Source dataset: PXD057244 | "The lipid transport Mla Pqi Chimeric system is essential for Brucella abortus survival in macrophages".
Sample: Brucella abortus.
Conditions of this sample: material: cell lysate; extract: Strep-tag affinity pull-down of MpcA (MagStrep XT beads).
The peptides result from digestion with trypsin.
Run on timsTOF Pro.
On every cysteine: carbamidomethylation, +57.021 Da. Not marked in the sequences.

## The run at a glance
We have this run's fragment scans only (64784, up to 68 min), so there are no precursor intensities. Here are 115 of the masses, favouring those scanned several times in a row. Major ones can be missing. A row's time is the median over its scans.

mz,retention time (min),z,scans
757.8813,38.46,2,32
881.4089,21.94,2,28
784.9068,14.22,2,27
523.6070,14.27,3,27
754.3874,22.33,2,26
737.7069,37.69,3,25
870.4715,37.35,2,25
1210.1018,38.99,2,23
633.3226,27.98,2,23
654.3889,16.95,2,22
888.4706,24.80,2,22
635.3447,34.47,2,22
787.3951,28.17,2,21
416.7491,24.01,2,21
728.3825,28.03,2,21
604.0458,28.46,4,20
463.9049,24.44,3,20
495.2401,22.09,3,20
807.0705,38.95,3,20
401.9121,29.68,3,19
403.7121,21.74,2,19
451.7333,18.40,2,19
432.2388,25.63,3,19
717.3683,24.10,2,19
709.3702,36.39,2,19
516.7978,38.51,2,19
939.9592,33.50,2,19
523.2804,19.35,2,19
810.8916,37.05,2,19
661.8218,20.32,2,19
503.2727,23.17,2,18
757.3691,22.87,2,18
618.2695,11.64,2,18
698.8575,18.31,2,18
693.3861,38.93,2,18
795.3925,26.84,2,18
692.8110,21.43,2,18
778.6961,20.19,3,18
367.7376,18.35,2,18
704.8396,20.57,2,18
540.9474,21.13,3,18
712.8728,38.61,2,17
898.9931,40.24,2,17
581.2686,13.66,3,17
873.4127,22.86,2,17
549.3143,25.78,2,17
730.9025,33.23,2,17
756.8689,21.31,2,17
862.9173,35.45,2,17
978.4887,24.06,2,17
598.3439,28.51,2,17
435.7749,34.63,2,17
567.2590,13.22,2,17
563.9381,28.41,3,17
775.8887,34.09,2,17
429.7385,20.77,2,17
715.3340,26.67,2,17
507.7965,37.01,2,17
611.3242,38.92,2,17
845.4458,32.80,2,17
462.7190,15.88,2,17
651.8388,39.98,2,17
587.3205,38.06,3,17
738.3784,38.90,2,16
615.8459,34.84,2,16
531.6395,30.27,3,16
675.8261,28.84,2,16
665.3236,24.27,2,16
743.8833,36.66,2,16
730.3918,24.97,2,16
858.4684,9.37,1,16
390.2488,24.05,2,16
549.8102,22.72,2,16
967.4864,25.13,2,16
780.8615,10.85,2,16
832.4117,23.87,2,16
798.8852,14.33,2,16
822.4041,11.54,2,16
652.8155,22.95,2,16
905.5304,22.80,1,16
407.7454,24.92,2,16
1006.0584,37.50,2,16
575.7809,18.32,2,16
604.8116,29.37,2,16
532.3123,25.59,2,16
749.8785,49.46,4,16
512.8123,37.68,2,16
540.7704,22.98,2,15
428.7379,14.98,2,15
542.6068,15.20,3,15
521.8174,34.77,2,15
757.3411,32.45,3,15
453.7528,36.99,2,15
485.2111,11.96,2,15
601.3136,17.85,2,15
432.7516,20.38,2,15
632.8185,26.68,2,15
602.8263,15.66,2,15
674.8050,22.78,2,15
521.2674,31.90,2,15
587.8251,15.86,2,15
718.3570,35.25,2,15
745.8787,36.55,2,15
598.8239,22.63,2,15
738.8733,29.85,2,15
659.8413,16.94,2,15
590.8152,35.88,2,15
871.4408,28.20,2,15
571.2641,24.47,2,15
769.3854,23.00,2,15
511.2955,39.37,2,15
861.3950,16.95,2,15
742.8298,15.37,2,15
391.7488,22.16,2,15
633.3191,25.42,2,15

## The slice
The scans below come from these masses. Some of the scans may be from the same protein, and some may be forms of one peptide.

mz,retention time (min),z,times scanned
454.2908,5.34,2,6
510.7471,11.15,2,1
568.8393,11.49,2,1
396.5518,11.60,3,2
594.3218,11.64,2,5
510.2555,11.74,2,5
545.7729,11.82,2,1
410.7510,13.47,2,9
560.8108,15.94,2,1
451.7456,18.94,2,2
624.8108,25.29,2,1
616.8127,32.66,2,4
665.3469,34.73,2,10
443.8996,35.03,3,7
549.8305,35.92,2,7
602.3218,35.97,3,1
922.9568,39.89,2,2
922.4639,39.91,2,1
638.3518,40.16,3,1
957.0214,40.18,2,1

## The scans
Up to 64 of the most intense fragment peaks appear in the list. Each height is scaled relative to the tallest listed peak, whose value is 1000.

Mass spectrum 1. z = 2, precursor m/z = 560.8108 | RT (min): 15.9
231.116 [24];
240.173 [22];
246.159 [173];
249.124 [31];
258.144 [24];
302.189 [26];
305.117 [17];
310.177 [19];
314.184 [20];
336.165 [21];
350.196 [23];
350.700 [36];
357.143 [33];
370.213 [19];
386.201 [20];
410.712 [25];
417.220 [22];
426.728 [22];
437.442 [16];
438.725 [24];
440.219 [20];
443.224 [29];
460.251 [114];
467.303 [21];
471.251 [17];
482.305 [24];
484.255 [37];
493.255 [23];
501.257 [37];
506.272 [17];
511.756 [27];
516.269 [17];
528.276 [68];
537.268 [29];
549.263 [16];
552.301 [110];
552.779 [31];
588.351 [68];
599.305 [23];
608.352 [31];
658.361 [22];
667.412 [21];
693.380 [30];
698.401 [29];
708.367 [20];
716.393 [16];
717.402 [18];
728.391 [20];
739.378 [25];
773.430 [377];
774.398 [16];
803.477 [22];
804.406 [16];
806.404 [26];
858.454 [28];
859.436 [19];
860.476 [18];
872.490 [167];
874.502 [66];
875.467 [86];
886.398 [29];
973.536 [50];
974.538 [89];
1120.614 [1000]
Peak labels:
* 231.116 = b_2-H2O
* 246.159 = y_2
* 249.124 = b_2
* 258.144 = int TVG
* 314.184 = int GQK
* 350.196 = y_6-NH3++
* 386.201 = int TVGQ
* 443.224 = y_4-NH3
* 460.251 = y_4
* 552.301 = precursor-NH3++
* 588.351 = y_5
* 698.401 = y_6-H2O
* 716.393 = y_6
* 773.430 = y_7
* 872.490 = y_8
* 875.467 = b_8
* 973.536 = y_9
* 1120.614 = precursor
Likeliest peptide: FTVGQKVDAR (very strong)

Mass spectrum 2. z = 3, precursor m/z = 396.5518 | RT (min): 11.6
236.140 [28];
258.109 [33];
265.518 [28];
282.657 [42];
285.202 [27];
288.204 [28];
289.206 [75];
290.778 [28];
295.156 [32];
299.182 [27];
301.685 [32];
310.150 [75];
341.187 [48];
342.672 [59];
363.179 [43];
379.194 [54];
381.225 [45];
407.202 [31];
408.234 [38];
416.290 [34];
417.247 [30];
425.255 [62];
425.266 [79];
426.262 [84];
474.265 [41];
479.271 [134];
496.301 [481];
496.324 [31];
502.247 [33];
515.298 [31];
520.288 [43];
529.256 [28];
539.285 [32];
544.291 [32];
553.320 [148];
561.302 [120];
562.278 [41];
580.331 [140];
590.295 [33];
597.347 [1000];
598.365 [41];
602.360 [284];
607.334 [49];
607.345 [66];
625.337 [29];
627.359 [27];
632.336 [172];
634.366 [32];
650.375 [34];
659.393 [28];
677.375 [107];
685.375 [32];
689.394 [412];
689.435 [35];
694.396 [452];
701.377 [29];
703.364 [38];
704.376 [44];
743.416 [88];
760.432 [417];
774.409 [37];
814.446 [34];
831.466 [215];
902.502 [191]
Peak labels:
* 258.109 = int GEA
* 285.202 = y_2-H2O
* 301.685 = y_5++
* 602.360 = y_5
* 689.394 = y_6
* 760.432 = y_7
* 814.446 = y_8-NH3
* 831.466 = y_8
* 902.502 = y_9
Likeliest peptide: VGEAAASGELRK (very strong)

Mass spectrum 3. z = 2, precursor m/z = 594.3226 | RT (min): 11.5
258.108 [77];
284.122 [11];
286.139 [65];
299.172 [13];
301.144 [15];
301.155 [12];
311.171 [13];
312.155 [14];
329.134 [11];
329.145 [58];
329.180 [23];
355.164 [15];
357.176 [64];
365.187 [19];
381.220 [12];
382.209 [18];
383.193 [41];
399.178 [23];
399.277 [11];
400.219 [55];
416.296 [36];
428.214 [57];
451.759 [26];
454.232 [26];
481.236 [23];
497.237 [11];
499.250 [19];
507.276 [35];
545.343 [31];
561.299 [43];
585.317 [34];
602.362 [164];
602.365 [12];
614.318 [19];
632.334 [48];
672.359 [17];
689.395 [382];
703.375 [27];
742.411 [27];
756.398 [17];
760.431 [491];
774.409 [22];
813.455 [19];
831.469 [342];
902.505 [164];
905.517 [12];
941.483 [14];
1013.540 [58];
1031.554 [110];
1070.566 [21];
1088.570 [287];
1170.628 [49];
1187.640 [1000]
The same neutral mass as scan 2, in a different charge state and at about the same time. The peaks in common include that scan's y_5, y_6, y_7, y_8 and y_9.
Peak labels:
* 258.108 = int GEA
* 286.139 = b_3
* 329.145 = int GEAA
* 329.180 = a_4
* 357.176 = b_4
* 399.277 = y_3-NH3
* 400.219 = a_5
* 416.296 = y_3
* 428.214 = b_5
* 451.759 = y_9++
* 481.236 = b_6-H2O
* 499.250 = b_6
* 507.276 = y_10-H2O++
* 545.343 = y_4
* 585.317 = precursor-H2O++
* 602.362 = y_5
* 672.359 = y_6-NH3
* 689.395 = y_6
* 760.431 = y_7
* 813.455 = y_8-H2O
* 831.469 = y_8
* 902.505 = y_9
* 1013.540 = y_10-H2O
* 1031.554 = y_10
* 1070.566 = y_11-H2O
* 1088.570 = y_11
* 1187.640 = precursor
Likeliest peptide: VGEAAASGELRK (very strong)

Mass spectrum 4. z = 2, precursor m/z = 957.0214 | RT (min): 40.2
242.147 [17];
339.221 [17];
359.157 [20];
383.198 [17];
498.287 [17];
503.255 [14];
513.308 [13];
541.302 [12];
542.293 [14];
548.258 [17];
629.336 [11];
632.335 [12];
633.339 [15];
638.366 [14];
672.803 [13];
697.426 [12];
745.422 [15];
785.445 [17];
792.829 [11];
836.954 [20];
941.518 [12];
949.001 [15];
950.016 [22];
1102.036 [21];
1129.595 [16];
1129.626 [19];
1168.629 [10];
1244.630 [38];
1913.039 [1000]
Peak labels:
* 242.147 = b_3
* 513.308 = a_6
* 541.302 = b_6
* 632.335 = y_5
* 745.422 = y_6
* 1129.626 = y_10
* 1168.629 = b_12
* 1244.630 = y_11
* 1913.039 = precursor
Likeliest peptide: AAVDALKDGDVLLLENTR (strong)

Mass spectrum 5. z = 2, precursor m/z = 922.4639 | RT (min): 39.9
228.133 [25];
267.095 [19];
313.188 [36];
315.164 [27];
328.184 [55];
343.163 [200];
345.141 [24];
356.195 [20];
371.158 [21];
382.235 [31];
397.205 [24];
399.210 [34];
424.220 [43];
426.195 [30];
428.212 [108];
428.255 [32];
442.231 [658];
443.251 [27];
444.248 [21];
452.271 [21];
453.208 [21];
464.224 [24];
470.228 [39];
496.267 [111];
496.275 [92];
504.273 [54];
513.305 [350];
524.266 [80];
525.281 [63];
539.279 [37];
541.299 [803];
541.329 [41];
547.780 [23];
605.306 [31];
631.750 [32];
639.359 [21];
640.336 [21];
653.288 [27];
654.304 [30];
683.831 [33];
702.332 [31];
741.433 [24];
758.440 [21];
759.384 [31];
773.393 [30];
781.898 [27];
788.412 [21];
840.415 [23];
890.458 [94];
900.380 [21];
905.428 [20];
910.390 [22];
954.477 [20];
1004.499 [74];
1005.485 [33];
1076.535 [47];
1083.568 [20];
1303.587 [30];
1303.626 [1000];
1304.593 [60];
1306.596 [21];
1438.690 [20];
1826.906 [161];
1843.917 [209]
Peak labels:
* 228.133 = int LN
* 328.184 = b_3
* 343.163 = int DLN
* 424.220 = b_4-H2O
* 442.231 = b_4
* 504.273 = y_4
* 513.305 = a_5
* 524.266 = b_5-NH3
* 541.299 = b_5
* 840.415 = b_8
* 890.458 = y_8
* 954.477 = b_9
* 1004.499 = y_9
* 1303.626 = y_12
* 1843.917 = precursor
Likeliest peptide: VDLNVPMANGEVTDLTR (strong)

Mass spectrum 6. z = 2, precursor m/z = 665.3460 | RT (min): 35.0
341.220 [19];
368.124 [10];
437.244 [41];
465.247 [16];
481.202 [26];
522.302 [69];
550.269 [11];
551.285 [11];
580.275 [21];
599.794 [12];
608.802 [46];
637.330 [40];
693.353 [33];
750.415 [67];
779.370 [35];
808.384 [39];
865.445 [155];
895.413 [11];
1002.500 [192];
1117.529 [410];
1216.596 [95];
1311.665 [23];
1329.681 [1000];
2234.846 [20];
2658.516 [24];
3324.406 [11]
Peak labels:
* 465.247 = b_4
* 481.202 = int DHDL
* 522.302 = y_4
* 580.275 = b_5
* 599.794 = y_10-H2O++
* 608.802 = y_10++
* 637.330 = y_5
* 693.353 = b_6
* 750.415 = y_6
* 808.384 = b_7
* 865.445 = y_7
* 895.413 = b_8
* 1002.500 = y_8
* 1117.529 = y_9
* 1216.596 = y_10
* 1329.681 = precursor
Likeliest peptide: LVDHDLDSFIR (very strong)

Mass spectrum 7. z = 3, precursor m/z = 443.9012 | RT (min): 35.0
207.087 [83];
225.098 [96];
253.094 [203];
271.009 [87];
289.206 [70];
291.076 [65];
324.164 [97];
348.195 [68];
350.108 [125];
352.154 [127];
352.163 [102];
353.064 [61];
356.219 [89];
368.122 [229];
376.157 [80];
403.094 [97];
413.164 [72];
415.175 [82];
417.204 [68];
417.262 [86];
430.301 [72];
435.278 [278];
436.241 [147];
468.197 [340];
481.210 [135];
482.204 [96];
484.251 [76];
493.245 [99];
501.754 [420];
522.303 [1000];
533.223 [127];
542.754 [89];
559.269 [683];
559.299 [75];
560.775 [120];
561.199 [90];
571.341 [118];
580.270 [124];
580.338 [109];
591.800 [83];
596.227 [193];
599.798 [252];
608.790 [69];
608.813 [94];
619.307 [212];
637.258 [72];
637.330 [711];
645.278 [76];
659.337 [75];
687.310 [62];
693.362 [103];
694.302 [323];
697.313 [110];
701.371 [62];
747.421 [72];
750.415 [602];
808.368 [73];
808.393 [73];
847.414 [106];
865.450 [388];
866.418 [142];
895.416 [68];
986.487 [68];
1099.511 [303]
Same neutral mass as scan 6, at another charge and at about the same time. Recurring here: scan 6's b_6, b_7, b_8, y_4, y_5, y_6, y_7 and y_10++.
Peak labels:
* 225.098 = int DH-CO
* 253.094 = int DH
* 348.195 = int SFI
* 352.163 = int VDH
* 368.122 = int DHD
* 417.262 = y_3-H2O
* 435.278 = y_3
* 493.245 = y_8-NH3++
* 501.754 = y_8++
* 522.303 = y_4
* 559.269 = y_9++
* 580.270 = b_5
* 599.798 = y_10-H2O++
* 608.813 = y_10++
* 637.330 = y_5
* 693.362 = b_6
* 750.415 = y_6
* 808.393 = b_7
* 847.414 = y_7-H2O
* 865.450 = y_7
* 895.416 = b_8
* 1099.511 = y_9-H2O
Likeliest peptide: LVDHDLDSFIR (very strong)

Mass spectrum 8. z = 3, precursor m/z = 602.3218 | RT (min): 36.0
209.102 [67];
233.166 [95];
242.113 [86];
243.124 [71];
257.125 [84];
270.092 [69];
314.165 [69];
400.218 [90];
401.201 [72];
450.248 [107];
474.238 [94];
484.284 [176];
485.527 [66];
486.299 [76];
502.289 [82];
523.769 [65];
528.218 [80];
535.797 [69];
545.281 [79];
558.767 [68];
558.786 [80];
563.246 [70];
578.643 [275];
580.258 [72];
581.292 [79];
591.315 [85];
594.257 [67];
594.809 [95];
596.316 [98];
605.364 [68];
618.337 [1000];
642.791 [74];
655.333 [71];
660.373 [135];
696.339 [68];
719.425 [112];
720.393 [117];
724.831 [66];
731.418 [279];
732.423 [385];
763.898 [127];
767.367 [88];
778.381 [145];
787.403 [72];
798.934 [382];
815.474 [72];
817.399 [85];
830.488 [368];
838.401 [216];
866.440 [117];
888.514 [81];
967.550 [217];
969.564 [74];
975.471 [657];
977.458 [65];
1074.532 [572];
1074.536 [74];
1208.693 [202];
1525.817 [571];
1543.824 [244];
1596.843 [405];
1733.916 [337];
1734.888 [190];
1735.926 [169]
Peak labels:
* 209.102 = b_2
* 401.201 = int TEGL
* 450.248 = y_4
* 484.284 = y_9++
* 578.643 = y_17+++
* 596.316 = precursor-H2O+++
* 618.337 = y_6
* 660.373 = y_13-H2O++
* 731.418 = y_7
* 767.367 = b_8
* 787.403 = b_16++
* 798.934 = y_16++
* 830.488 = y_8
* 838.401 = b_9
* 967.550 = y_9
* 975.471 = b_10
* 1074.532 = b_11
* 1208.693 = y_12
* 1525.817 = y_15
* 1596.843 = y_16
* 1733.916 = y_17
Likeliest peptide: AHASTEGLAHVLPAFAGR (very strong)

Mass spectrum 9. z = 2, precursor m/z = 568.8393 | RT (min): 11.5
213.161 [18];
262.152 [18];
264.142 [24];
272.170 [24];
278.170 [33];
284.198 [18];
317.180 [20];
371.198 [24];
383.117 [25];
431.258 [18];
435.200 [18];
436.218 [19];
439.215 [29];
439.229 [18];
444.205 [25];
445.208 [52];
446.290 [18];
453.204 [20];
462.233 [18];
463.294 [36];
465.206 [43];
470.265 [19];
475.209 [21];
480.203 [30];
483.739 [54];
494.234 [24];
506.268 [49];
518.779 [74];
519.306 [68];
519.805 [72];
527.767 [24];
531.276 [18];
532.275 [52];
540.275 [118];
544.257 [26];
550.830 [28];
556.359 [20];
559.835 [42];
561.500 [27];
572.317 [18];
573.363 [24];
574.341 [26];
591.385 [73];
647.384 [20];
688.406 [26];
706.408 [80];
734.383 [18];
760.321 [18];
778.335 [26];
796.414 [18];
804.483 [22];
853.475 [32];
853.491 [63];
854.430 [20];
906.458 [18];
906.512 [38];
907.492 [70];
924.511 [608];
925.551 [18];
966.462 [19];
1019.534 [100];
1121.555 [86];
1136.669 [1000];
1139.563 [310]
Peak labels:
* 213.161 = b_2
* 284.198 = b_3
* 317.180 = y_3-H2O
* 431.258 = b_4
* 462.233 = int AFDK
* 463.294 = y_4
* 519.306 = y_9++
* 519.805 = y_9++ isotope
* 559.835 = precursor-H2O++
* 573.363 = y_5-H2O
* 591.385 = y_5
* 688.406 = y_6-H2O
* 706.408 = y_6
* 853.475 = y_7
* 906.512 = y_8-H2O
* 907.492 = y_8-NH3
* 924.511 = y_8
* 1136.669 = precursor
Likeliest peptide: VIAFDKKTSK (very strong)

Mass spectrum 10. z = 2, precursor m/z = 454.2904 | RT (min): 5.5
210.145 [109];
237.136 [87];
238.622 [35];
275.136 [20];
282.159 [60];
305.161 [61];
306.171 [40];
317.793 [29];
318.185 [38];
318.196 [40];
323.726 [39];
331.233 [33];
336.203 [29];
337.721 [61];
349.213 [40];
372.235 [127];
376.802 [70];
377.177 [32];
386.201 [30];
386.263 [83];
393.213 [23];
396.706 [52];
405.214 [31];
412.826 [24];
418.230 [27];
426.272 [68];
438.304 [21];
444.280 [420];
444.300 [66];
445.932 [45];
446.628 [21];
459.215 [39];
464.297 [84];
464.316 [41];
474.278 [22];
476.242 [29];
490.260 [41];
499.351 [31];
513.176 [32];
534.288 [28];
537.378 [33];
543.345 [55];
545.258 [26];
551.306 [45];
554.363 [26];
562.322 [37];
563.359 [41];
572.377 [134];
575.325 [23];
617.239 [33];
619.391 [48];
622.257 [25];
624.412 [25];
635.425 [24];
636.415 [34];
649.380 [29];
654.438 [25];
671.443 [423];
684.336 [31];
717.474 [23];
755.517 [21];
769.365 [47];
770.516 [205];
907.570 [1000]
Peak labels:
* 237.136 = b_2
* 318.196 = b_3-H2O
* 336.203 = b_3
* 337.721 = b_6++
* 372.235 = b_7-H2O++
* 426.272 = y_4-H2O
* 438.304 = int VKPL
* 444.280 = y_4
* 464.297 = b_4
* 543.345 = b_5-H2O
* 554.363 = y_5-H2O
* 572.377 = y_5
* 671.443 = y_6
* 770.516 = y_7
* 907.570 = precursor
Likeliest peptide: HVVKPLSK (very strong)

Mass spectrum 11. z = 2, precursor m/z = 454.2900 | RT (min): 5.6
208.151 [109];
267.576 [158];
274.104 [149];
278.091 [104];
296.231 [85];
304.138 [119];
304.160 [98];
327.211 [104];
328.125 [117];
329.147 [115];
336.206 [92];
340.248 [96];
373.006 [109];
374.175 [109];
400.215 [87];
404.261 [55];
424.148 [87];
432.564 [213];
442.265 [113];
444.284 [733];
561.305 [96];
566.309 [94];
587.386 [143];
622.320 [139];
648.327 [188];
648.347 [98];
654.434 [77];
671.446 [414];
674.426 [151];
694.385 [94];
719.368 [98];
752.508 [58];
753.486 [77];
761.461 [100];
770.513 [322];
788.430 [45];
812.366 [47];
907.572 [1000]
Same precursor as scan 10 and at about the same time. Shared peaks include scan 10's b_3, y_4, y_6 and y_7.
Peak labels:
* 336.206 = b_3
* 444.284 = y_4
* 671.446 = y_6
* 674.426 = b_6
* 752.508 = y_7-H2O
* 753.486 = y_7-NH3
* 761.461 = b_7
* 770.513 = y_7
* 907.572 = precursor
Likeliest peptide: HVVKPLSK (very strong)

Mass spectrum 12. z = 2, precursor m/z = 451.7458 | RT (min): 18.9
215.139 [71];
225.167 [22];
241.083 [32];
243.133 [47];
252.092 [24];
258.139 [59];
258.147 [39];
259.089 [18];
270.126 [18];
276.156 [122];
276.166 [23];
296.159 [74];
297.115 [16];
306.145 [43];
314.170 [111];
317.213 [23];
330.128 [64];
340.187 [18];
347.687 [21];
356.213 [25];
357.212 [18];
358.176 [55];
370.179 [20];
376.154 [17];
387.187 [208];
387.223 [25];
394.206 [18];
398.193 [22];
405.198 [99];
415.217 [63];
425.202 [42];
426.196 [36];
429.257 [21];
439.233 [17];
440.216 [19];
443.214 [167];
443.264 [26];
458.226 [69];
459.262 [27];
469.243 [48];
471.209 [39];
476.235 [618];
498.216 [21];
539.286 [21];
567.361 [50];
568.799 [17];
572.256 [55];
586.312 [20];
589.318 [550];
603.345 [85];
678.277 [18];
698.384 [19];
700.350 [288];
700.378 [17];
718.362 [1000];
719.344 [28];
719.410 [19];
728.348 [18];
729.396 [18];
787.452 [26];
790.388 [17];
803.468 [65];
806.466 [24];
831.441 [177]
Peak labels:
* 215.139 = int LE-CO
* 243.133 = int LE
* 258.147 = y_2-H2O
* 276.156 = y_2
* 296.159 = b_3-H2O
* 314.170 = b_3
* 330.128 = int AEE
* 387.187 = y_3-H2O
* 405.198 = y_3
* 443.214 = int EIAE
* 458.226 = y_4-H2O
* 476.235 = y_4
* 589.318 = y_5
* 700.350 = y_6-H2O
* 718.362 = y_6
* 831.441 = y_7
Likeliest peptide: ALEIAEEK (very strong)

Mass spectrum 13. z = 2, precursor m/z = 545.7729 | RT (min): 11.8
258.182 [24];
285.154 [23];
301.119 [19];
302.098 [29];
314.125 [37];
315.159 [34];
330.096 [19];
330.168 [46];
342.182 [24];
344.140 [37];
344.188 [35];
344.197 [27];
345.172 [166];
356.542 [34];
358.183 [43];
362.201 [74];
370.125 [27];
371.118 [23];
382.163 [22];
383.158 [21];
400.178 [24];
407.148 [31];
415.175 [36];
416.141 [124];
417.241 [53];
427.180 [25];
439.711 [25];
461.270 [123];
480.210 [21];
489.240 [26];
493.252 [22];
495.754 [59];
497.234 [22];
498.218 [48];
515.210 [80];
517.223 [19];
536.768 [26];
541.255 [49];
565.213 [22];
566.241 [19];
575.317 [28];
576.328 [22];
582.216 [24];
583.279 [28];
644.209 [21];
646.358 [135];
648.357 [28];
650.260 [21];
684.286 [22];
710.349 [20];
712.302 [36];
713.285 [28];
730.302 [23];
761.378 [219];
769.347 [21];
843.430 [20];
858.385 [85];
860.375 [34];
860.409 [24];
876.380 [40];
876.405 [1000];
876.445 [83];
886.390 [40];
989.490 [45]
Peak labels:
* 285.154 = int ANV
* 302.098 = int DDA
* 330.168 = b_3
* 344.197 = y_3-H2O
* 345.172 = y_3-NH3
* 362.201 = y_3
* 416.141 = int DDAN
* 427.180 = b_4-H2O
* 461.270 = y_4
* 498.218 = b_5-H2O
* 536.768 = precursor-H2O++
* 575.317 = y_5
* 646.358 = y_6
* 712.302 = b_7-NH3
* 761.378 = y_7
* 858.385 = y_8-H2O
* 876.405 = y_8
* 989.490 = y_9
Likeliest peptide: TLDDANVQSK (very strong)

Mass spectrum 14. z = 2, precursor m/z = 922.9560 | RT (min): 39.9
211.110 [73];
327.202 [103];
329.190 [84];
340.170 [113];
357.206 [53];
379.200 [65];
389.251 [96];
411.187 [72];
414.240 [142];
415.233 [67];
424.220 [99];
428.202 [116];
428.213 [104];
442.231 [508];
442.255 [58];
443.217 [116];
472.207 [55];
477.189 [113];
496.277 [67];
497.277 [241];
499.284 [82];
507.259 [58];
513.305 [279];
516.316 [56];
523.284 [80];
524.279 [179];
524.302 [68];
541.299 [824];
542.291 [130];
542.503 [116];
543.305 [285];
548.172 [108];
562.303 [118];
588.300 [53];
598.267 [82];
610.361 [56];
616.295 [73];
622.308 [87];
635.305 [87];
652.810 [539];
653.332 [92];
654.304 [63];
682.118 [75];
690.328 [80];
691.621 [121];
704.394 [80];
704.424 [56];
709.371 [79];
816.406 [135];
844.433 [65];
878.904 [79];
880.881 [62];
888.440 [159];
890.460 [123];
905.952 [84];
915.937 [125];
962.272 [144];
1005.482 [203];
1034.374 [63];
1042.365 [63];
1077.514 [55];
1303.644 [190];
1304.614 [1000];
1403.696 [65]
Compared with scan 5, the neutral mass is about 0.98 Da heavier. The peaks in common include that scan's b_4, b_5 and y_8. Moved by the same mass: that scan's y_9 to 1005.482, y_12 to 1304.614.
Peak labels:
* 327.202 = int LNV
* 389.251 = y_3
* 424.220 = b_4-H2O
* 442.231 = b_4
* 513.305 = a_5
* 523.284 = b_5-H2O
* 524.279 = b_5-NH3
* 541.299 = b_5
* 588.300 = y_5-NH3
* 652.810 = y_12++
* 704.394 = y_6
* 816.406 = y_7-NH3
* 890.460 = y_8
* 1005.482 = y_9
* 1304.614 = y_12
* 1403.696 = y_13
Likeliest peptide: VDLNVPMAN[Deamidated]GEVTDLTR (strong)

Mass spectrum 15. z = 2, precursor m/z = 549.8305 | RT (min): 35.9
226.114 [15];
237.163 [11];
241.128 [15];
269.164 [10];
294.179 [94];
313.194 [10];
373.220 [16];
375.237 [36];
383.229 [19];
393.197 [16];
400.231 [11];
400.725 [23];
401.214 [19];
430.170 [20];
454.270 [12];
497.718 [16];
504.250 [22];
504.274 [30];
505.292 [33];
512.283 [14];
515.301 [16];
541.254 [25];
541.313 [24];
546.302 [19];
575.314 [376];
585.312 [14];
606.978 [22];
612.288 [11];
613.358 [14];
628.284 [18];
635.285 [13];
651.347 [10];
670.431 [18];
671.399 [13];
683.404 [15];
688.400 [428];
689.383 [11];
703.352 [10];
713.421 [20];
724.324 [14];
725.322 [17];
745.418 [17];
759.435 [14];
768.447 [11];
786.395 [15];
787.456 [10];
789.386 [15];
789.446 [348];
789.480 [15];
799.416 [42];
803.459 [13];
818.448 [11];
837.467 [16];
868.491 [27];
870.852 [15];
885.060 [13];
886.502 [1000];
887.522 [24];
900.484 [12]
Peak labels:
* 375.237 = y_3
* 383.229 = int PTIA
* 504.274 = y_4
* 541.313 = precursor-NH3++
* 575.314 = y_5
* 688.400 = y_6
* 789.446 = y_7
* 868.491 = y_8-H2O
* 886.502 = y_8
Likeliest peptide: IVPTIAELSR (very strong)

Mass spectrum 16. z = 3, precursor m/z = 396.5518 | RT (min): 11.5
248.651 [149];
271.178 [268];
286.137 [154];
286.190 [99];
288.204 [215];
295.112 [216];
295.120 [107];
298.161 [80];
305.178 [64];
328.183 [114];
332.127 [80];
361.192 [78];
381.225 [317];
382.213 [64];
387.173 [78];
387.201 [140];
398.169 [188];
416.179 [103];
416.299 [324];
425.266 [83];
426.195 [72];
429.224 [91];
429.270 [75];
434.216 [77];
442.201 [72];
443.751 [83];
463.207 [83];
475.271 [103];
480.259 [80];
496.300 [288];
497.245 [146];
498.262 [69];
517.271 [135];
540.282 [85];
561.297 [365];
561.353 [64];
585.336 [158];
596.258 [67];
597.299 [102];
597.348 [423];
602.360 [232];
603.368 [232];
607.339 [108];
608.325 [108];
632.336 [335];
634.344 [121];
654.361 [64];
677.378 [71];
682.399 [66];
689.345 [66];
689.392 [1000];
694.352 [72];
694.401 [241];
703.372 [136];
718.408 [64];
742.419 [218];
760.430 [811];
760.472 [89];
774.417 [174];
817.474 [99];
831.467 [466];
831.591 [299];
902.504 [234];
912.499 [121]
The same precursor as scan 2 and at about the same time. The peaks in common include that scan's y_5, y_6, y_7, y_8 and y_9.
Peak labels:
* 286.137 = b_3
* 286.190 = y_2-NH3
* 416.299 = y_3
* 585.336 = y_5-NH3
* 602.360 = y_5
* 689.392 = y_6
* 742.419 = y_7-H2O
* 760.430 = y_7
* 831.467 = y_8
* 902.504 = y_9
Likeliest peptide: VGEAAASGELRK (very strong)

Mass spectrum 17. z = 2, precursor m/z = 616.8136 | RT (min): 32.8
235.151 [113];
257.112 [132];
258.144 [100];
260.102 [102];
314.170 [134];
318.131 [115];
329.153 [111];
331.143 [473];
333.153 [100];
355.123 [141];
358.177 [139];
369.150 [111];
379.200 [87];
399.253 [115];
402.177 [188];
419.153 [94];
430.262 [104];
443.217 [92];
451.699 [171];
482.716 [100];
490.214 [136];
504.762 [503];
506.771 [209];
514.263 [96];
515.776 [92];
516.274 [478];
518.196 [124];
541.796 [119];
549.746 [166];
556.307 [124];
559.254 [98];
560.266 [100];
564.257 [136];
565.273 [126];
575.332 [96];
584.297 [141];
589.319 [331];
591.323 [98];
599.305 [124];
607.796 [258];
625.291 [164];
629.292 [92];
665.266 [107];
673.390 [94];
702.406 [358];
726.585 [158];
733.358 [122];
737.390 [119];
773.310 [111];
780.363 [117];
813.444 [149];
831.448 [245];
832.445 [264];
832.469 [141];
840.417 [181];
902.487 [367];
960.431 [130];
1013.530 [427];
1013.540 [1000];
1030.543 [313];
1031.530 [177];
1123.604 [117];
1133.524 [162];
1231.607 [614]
Peak labels:
* 258.144 = y_2-H2O
* 314.170 = int AEL
* 331.143 = b_3
* 402.177 = b_4
* 443.217 = int AELE
* 506.771 = y_9-H2O++
* 515.776 = y_9++
* 589.319 = y_5
* 702.406 = y_6
* 813.444 = y_7-H2O
* 831.448 = y_7
* 902.487 = y_8
* 1013.530 = y_9-NH3
* 1030.543 = y_9
Likeliest peptide: AMQAELEALEK (very strong)

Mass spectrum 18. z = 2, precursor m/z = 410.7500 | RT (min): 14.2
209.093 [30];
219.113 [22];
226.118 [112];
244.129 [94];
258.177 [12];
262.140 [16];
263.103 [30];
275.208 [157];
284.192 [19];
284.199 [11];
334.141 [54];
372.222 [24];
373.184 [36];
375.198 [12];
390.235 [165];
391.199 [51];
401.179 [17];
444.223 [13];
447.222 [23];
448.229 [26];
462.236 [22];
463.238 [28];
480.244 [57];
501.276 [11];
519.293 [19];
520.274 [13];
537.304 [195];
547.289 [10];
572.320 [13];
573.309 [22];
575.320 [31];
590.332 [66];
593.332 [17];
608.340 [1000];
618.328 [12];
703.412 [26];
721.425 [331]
Against scan 9, this peptide measures about 316.18 Da lighter. Shared peaks include that scan's b_3. Moved by the same mass: that scan's y_5 to 275.208 (y_2 here), y_6 to 390.235 (y_3 here), y_7 to 537.304 (y_4 here), y_8 to 608.340 (y_5 here).
Peak labels:
* 219.113 = int AF
* 244.129 = int DK
* 263.103 = int FD
* 275.208 = y_2
* 284.199 = b_3
* 334.141 = int AFD
* 372.222 = y_3-H2O
* 390.235 = y_3
* 391.199 = int FDK
* 447.222 = int IAFD
* 462.236 = int AFDK
* 519.293 = y_4-H2O
* 520.274 = y_4-NH3
* 537.304 = y_4
* 590.332 = y_5-H2O
* 608.340 = y_5
* 703.412 = y_6-H2O
* 721.425 = y_6
Likeliest peptide: VIAFDKK (very strong)

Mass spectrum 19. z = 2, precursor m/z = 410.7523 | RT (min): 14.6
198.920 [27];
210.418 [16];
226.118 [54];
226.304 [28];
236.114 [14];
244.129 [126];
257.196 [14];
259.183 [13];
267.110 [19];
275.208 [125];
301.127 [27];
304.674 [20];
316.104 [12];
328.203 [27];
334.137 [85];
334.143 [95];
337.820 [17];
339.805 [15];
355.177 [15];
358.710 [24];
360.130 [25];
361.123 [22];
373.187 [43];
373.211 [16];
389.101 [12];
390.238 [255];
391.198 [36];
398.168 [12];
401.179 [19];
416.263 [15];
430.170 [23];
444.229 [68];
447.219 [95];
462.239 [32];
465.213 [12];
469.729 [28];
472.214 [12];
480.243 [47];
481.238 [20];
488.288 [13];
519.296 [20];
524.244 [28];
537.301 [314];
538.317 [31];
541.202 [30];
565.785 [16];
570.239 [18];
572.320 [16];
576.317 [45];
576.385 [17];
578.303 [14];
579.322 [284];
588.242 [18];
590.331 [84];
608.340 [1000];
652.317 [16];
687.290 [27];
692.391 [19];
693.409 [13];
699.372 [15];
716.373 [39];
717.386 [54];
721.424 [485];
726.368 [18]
Same precursor as scan 18 and at about the same time. Recurring here: scan 18's y_2, y_3, y_4, y_5 and y_6.
Peak labels:
* 244.129 = int DK
* 257.196 = y_2-H2O
* 275.208 = y_2
* 304.674 = y_5++
* 334.137 = int AFD
* 373.211 = y_3-NH3
* 390.238 = y_3
* 391.198 = int FDK
* 519.296 = y_4-H2O
* 537.301 = y_4
* 590.331 = y_5-H2O
* 608.340 = y_5
* 721.424 = y_6
Likeliest peptide: VIAFDKK (very strong)

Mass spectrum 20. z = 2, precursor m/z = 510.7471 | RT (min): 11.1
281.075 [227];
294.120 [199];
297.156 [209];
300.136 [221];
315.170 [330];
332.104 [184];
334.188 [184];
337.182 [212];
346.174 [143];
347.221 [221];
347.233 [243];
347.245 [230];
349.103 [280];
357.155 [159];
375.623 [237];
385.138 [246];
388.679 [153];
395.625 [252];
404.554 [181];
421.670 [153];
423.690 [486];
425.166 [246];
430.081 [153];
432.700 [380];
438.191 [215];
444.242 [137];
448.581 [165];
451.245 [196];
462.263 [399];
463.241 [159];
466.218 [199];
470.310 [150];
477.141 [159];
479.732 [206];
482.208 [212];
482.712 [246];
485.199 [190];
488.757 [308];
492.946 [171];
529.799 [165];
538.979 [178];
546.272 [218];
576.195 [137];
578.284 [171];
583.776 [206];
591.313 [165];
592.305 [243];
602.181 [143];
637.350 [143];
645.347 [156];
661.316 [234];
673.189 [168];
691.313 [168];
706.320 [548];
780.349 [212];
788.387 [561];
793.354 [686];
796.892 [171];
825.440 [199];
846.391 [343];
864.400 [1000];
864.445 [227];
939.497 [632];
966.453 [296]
Peak labels:
* 297.156 = b_4-H2O
* 315.170 = b_4
* 347.233 = y_3
* 423.690 = y_8-H2O++
* 432.700 = y_8++
* 444.242 = y_4-H2O
* 462.263 = y_4
* 591.313 = y_5
* 706.320 = y_6
* 793.354 = y_7
* 846.391 = y_8-H2O
* 864.400 = y_8
Likeliest peptide: GVASDEN[Deamidated]SLK (very strong)

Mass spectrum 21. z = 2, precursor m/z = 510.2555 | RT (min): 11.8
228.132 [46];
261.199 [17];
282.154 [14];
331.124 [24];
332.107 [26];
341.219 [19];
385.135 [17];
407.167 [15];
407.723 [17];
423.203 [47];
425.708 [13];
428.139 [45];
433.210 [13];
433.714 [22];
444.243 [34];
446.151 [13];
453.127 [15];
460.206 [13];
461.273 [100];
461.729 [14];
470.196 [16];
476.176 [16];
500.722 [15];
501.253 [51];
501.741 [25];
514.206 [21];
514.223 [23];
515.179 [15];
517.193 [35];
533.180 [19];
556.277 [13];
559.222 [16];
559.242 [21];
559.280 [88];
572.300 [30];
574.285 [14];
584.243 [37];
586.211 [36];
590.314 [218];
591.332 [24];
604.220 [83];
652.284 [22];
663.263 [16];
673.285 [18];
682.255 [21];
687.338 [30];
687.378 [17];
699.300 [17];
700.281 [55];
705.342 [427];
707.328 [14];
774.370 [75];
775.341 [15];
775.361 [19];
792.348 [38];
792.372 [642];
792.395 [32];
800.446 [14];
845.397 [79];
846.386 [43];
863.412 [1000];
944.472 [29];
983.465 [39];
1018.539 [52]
Compared with scan 20, this peptide measures about 0.98 Da lighter. Shifted by that mass: scan 20's y_4 to 461.273, y_6 to 705.342, y_7 to 792.372, y_8 to 863.412.
Peak labels:
* 228.132 = b_3
* 331.124 = int ENS
* 332.107 = int SDE
* 423.203 = y_8-H2O++
* 444.243 = y_4-NH3
* 446.151 = int SDEN
* 461.273 = y_4
* 501.253 = precursor-H2O++
* 501.741 = precursor-NH3++
* 559.242 = b_6
* 572.300 = y_5-H2O
* 590.314 = y_5
* 673.285 = b_7
* 687.338 = y_6-H2O
* 705.342 = y_6
* 774.370 = y_7-H2O
* 775.341 = y_7-NH3
* 792.372 = y_7
* 845.397 = y_8-H2O
* 846.386 = y_8-NH3
* 863.412 = y_8
* 944.472 = y_9-H2O
Likeliest peptide: GVASDENSLK (very strong)

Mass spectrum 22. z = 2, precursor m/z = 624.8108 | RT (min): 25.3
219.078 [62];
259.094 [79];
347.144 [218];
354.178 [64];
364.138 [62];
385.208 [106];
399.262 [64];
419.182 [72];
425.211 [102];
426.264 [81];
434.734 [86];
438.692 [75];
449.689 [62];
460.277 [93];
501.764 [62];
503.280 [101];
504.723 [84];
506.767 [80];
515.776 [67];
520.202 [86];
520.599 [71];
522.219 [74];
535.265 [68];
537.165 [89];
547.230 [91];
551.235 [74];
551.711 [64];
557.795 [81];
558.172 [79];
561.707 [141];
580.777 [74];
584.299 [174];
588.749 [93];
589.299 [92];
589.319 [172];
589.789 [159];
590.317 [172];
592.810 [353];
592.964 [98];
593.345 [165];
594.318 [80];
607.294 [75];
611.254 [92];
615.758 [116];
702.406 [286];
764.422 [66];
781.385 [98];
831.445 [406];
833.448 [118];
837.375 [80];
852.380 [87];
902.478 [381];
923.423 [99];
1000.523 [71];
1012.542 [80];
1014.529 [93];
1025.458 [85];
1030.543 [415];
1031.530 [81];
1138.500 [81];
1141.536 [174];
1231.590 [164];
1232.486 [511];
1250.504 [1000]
Against scan 17, this peptide measures about 15.99 Da heavier. The peaks in common include scan 17's y_5, y_6, y_7, y_8, y_9 and y_9++. Moved by the same mass: scan 17's b_3 to 347.144.
Peak labels:
* 219.078 = b_2
* 347.144 = b_3
* 354.178 = b_4-CH4SO
* 460.277 = y_4
* 506.767 = y_9-H2O++
* 515.776 = y_9++
* 580.777 = y_10-NH3++
* 589.299 = y_10++
* 589.319 = y_5
* 592.810 = precursor-CH4SO++
* 702.406 = y_6
* 831.445 = y_7
* 902.478 = y_8
* 1012.542 = y_9-H2O
* 1030.543 = y_9
Likeliest peptide: AM[Oxidation]QAELEALEK (very strong)

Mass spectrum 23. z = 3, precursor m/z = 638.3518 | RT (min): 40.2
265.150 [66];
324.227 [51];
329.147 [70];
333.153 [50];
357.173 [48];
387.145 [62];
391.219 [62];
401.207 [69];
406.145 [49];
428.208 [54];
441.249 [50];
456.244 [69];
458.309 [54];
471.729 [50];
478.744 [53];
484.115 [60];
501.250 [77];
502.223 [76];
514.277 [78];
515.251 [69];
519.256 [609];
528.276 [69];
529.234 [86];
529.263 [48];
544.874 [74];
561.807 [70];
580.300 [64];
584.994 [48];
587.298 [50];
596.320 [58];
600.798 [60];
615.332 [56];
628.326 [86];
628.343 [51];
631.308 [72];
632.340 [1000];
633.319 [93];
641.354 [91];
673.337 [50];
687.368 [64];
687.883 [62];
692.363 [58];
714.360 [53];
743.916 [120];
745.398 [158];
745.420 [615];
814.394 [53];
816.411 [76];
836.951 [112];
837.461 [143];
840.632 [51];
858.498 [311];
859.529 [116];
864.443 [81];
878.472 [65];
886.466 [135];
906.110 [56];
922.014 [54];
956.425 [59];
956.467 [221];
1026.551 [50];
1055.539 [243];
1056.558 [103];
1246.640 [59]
Peak labels:
* 357.173 = b_4
* 428.208 = b_5
* 478.744 = b_10++
* 501.250 = y_4-H2O
* 502.223 = y_4-NH3
* 519.256 = y_4
* 528.276 = b_11++
* 632.340 = y_5
* 641.354 = b_13++
* 745.420 = y_6
* 858.498 = y_7
* 956.467 = b_10
* 1055.539 = b_11
Likeliest peptide: AAVDALKDGDVLLLENTR (strong)

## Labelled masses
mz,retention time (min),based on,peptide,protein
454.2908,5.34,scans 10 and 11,HVVKPLSK,pgk
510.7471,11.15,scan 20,GVASDEN[Deamidated]SLK,pgk
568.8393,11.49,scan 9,VIAFDKKTSK,rpsA
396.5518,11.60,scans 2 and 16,VGEAAASGELRK,rpsA
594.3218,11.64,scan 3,VGEAAASGELRK,rpsA
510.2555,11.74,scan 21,GVASDENSLK,pgk
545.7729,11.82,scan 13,TLDDANVQSK,pgk
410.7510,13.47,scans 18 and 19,VIAFDKK,rpsA
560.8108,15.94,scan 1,FTVGQKVDAR,rpsA
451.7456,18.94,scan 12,ALEIAEEK,rpsA
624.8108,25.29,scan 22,AM[Oxidation]QAELEALEK,pgk
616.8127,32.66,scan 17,AMQAELEALEK,pgk
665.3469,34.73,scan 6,LVDHDLDSFIR,rpsA
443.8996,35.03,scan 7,LVDHDLDSFIR,rpsA
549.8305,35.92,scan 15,IVPTIAELSR,pgk
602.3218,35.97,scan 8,AHASTEGLAHVLPAFAGR,pgk
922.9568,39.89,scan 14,VDLNVPMAN[Deamidated]GEVTDLTR,pgk
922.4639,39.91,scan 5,VDLNVPMANGEVTDLTR,pgk
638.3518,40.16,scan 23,AAVDALKDGDVLLLENTR,pgk
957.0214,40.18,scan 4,AAVDALKDGDVLLLENTR,pgk

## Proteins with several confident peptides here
- Scans 1, 2, 3, 6, 7, 9, 12, 16, 18 and 19: 6 peptides of 30S ribosomal protein S1 (rpsA, Q57FY6). These scans cover residues 447-458, 478-488, 504-523 and 530-537 of its 566 residues.
- Scans 4, 5, 8, 10, 11, 13, 14, 15, 17, 20, 21, 22 and 23: 8 peptides of Phosphoglycerate kinase (pgk, Q9L560). These scans cover residues 5-14, 20-36, 40-49, 65-82, 101-118 and 152-180 of its 396 residues.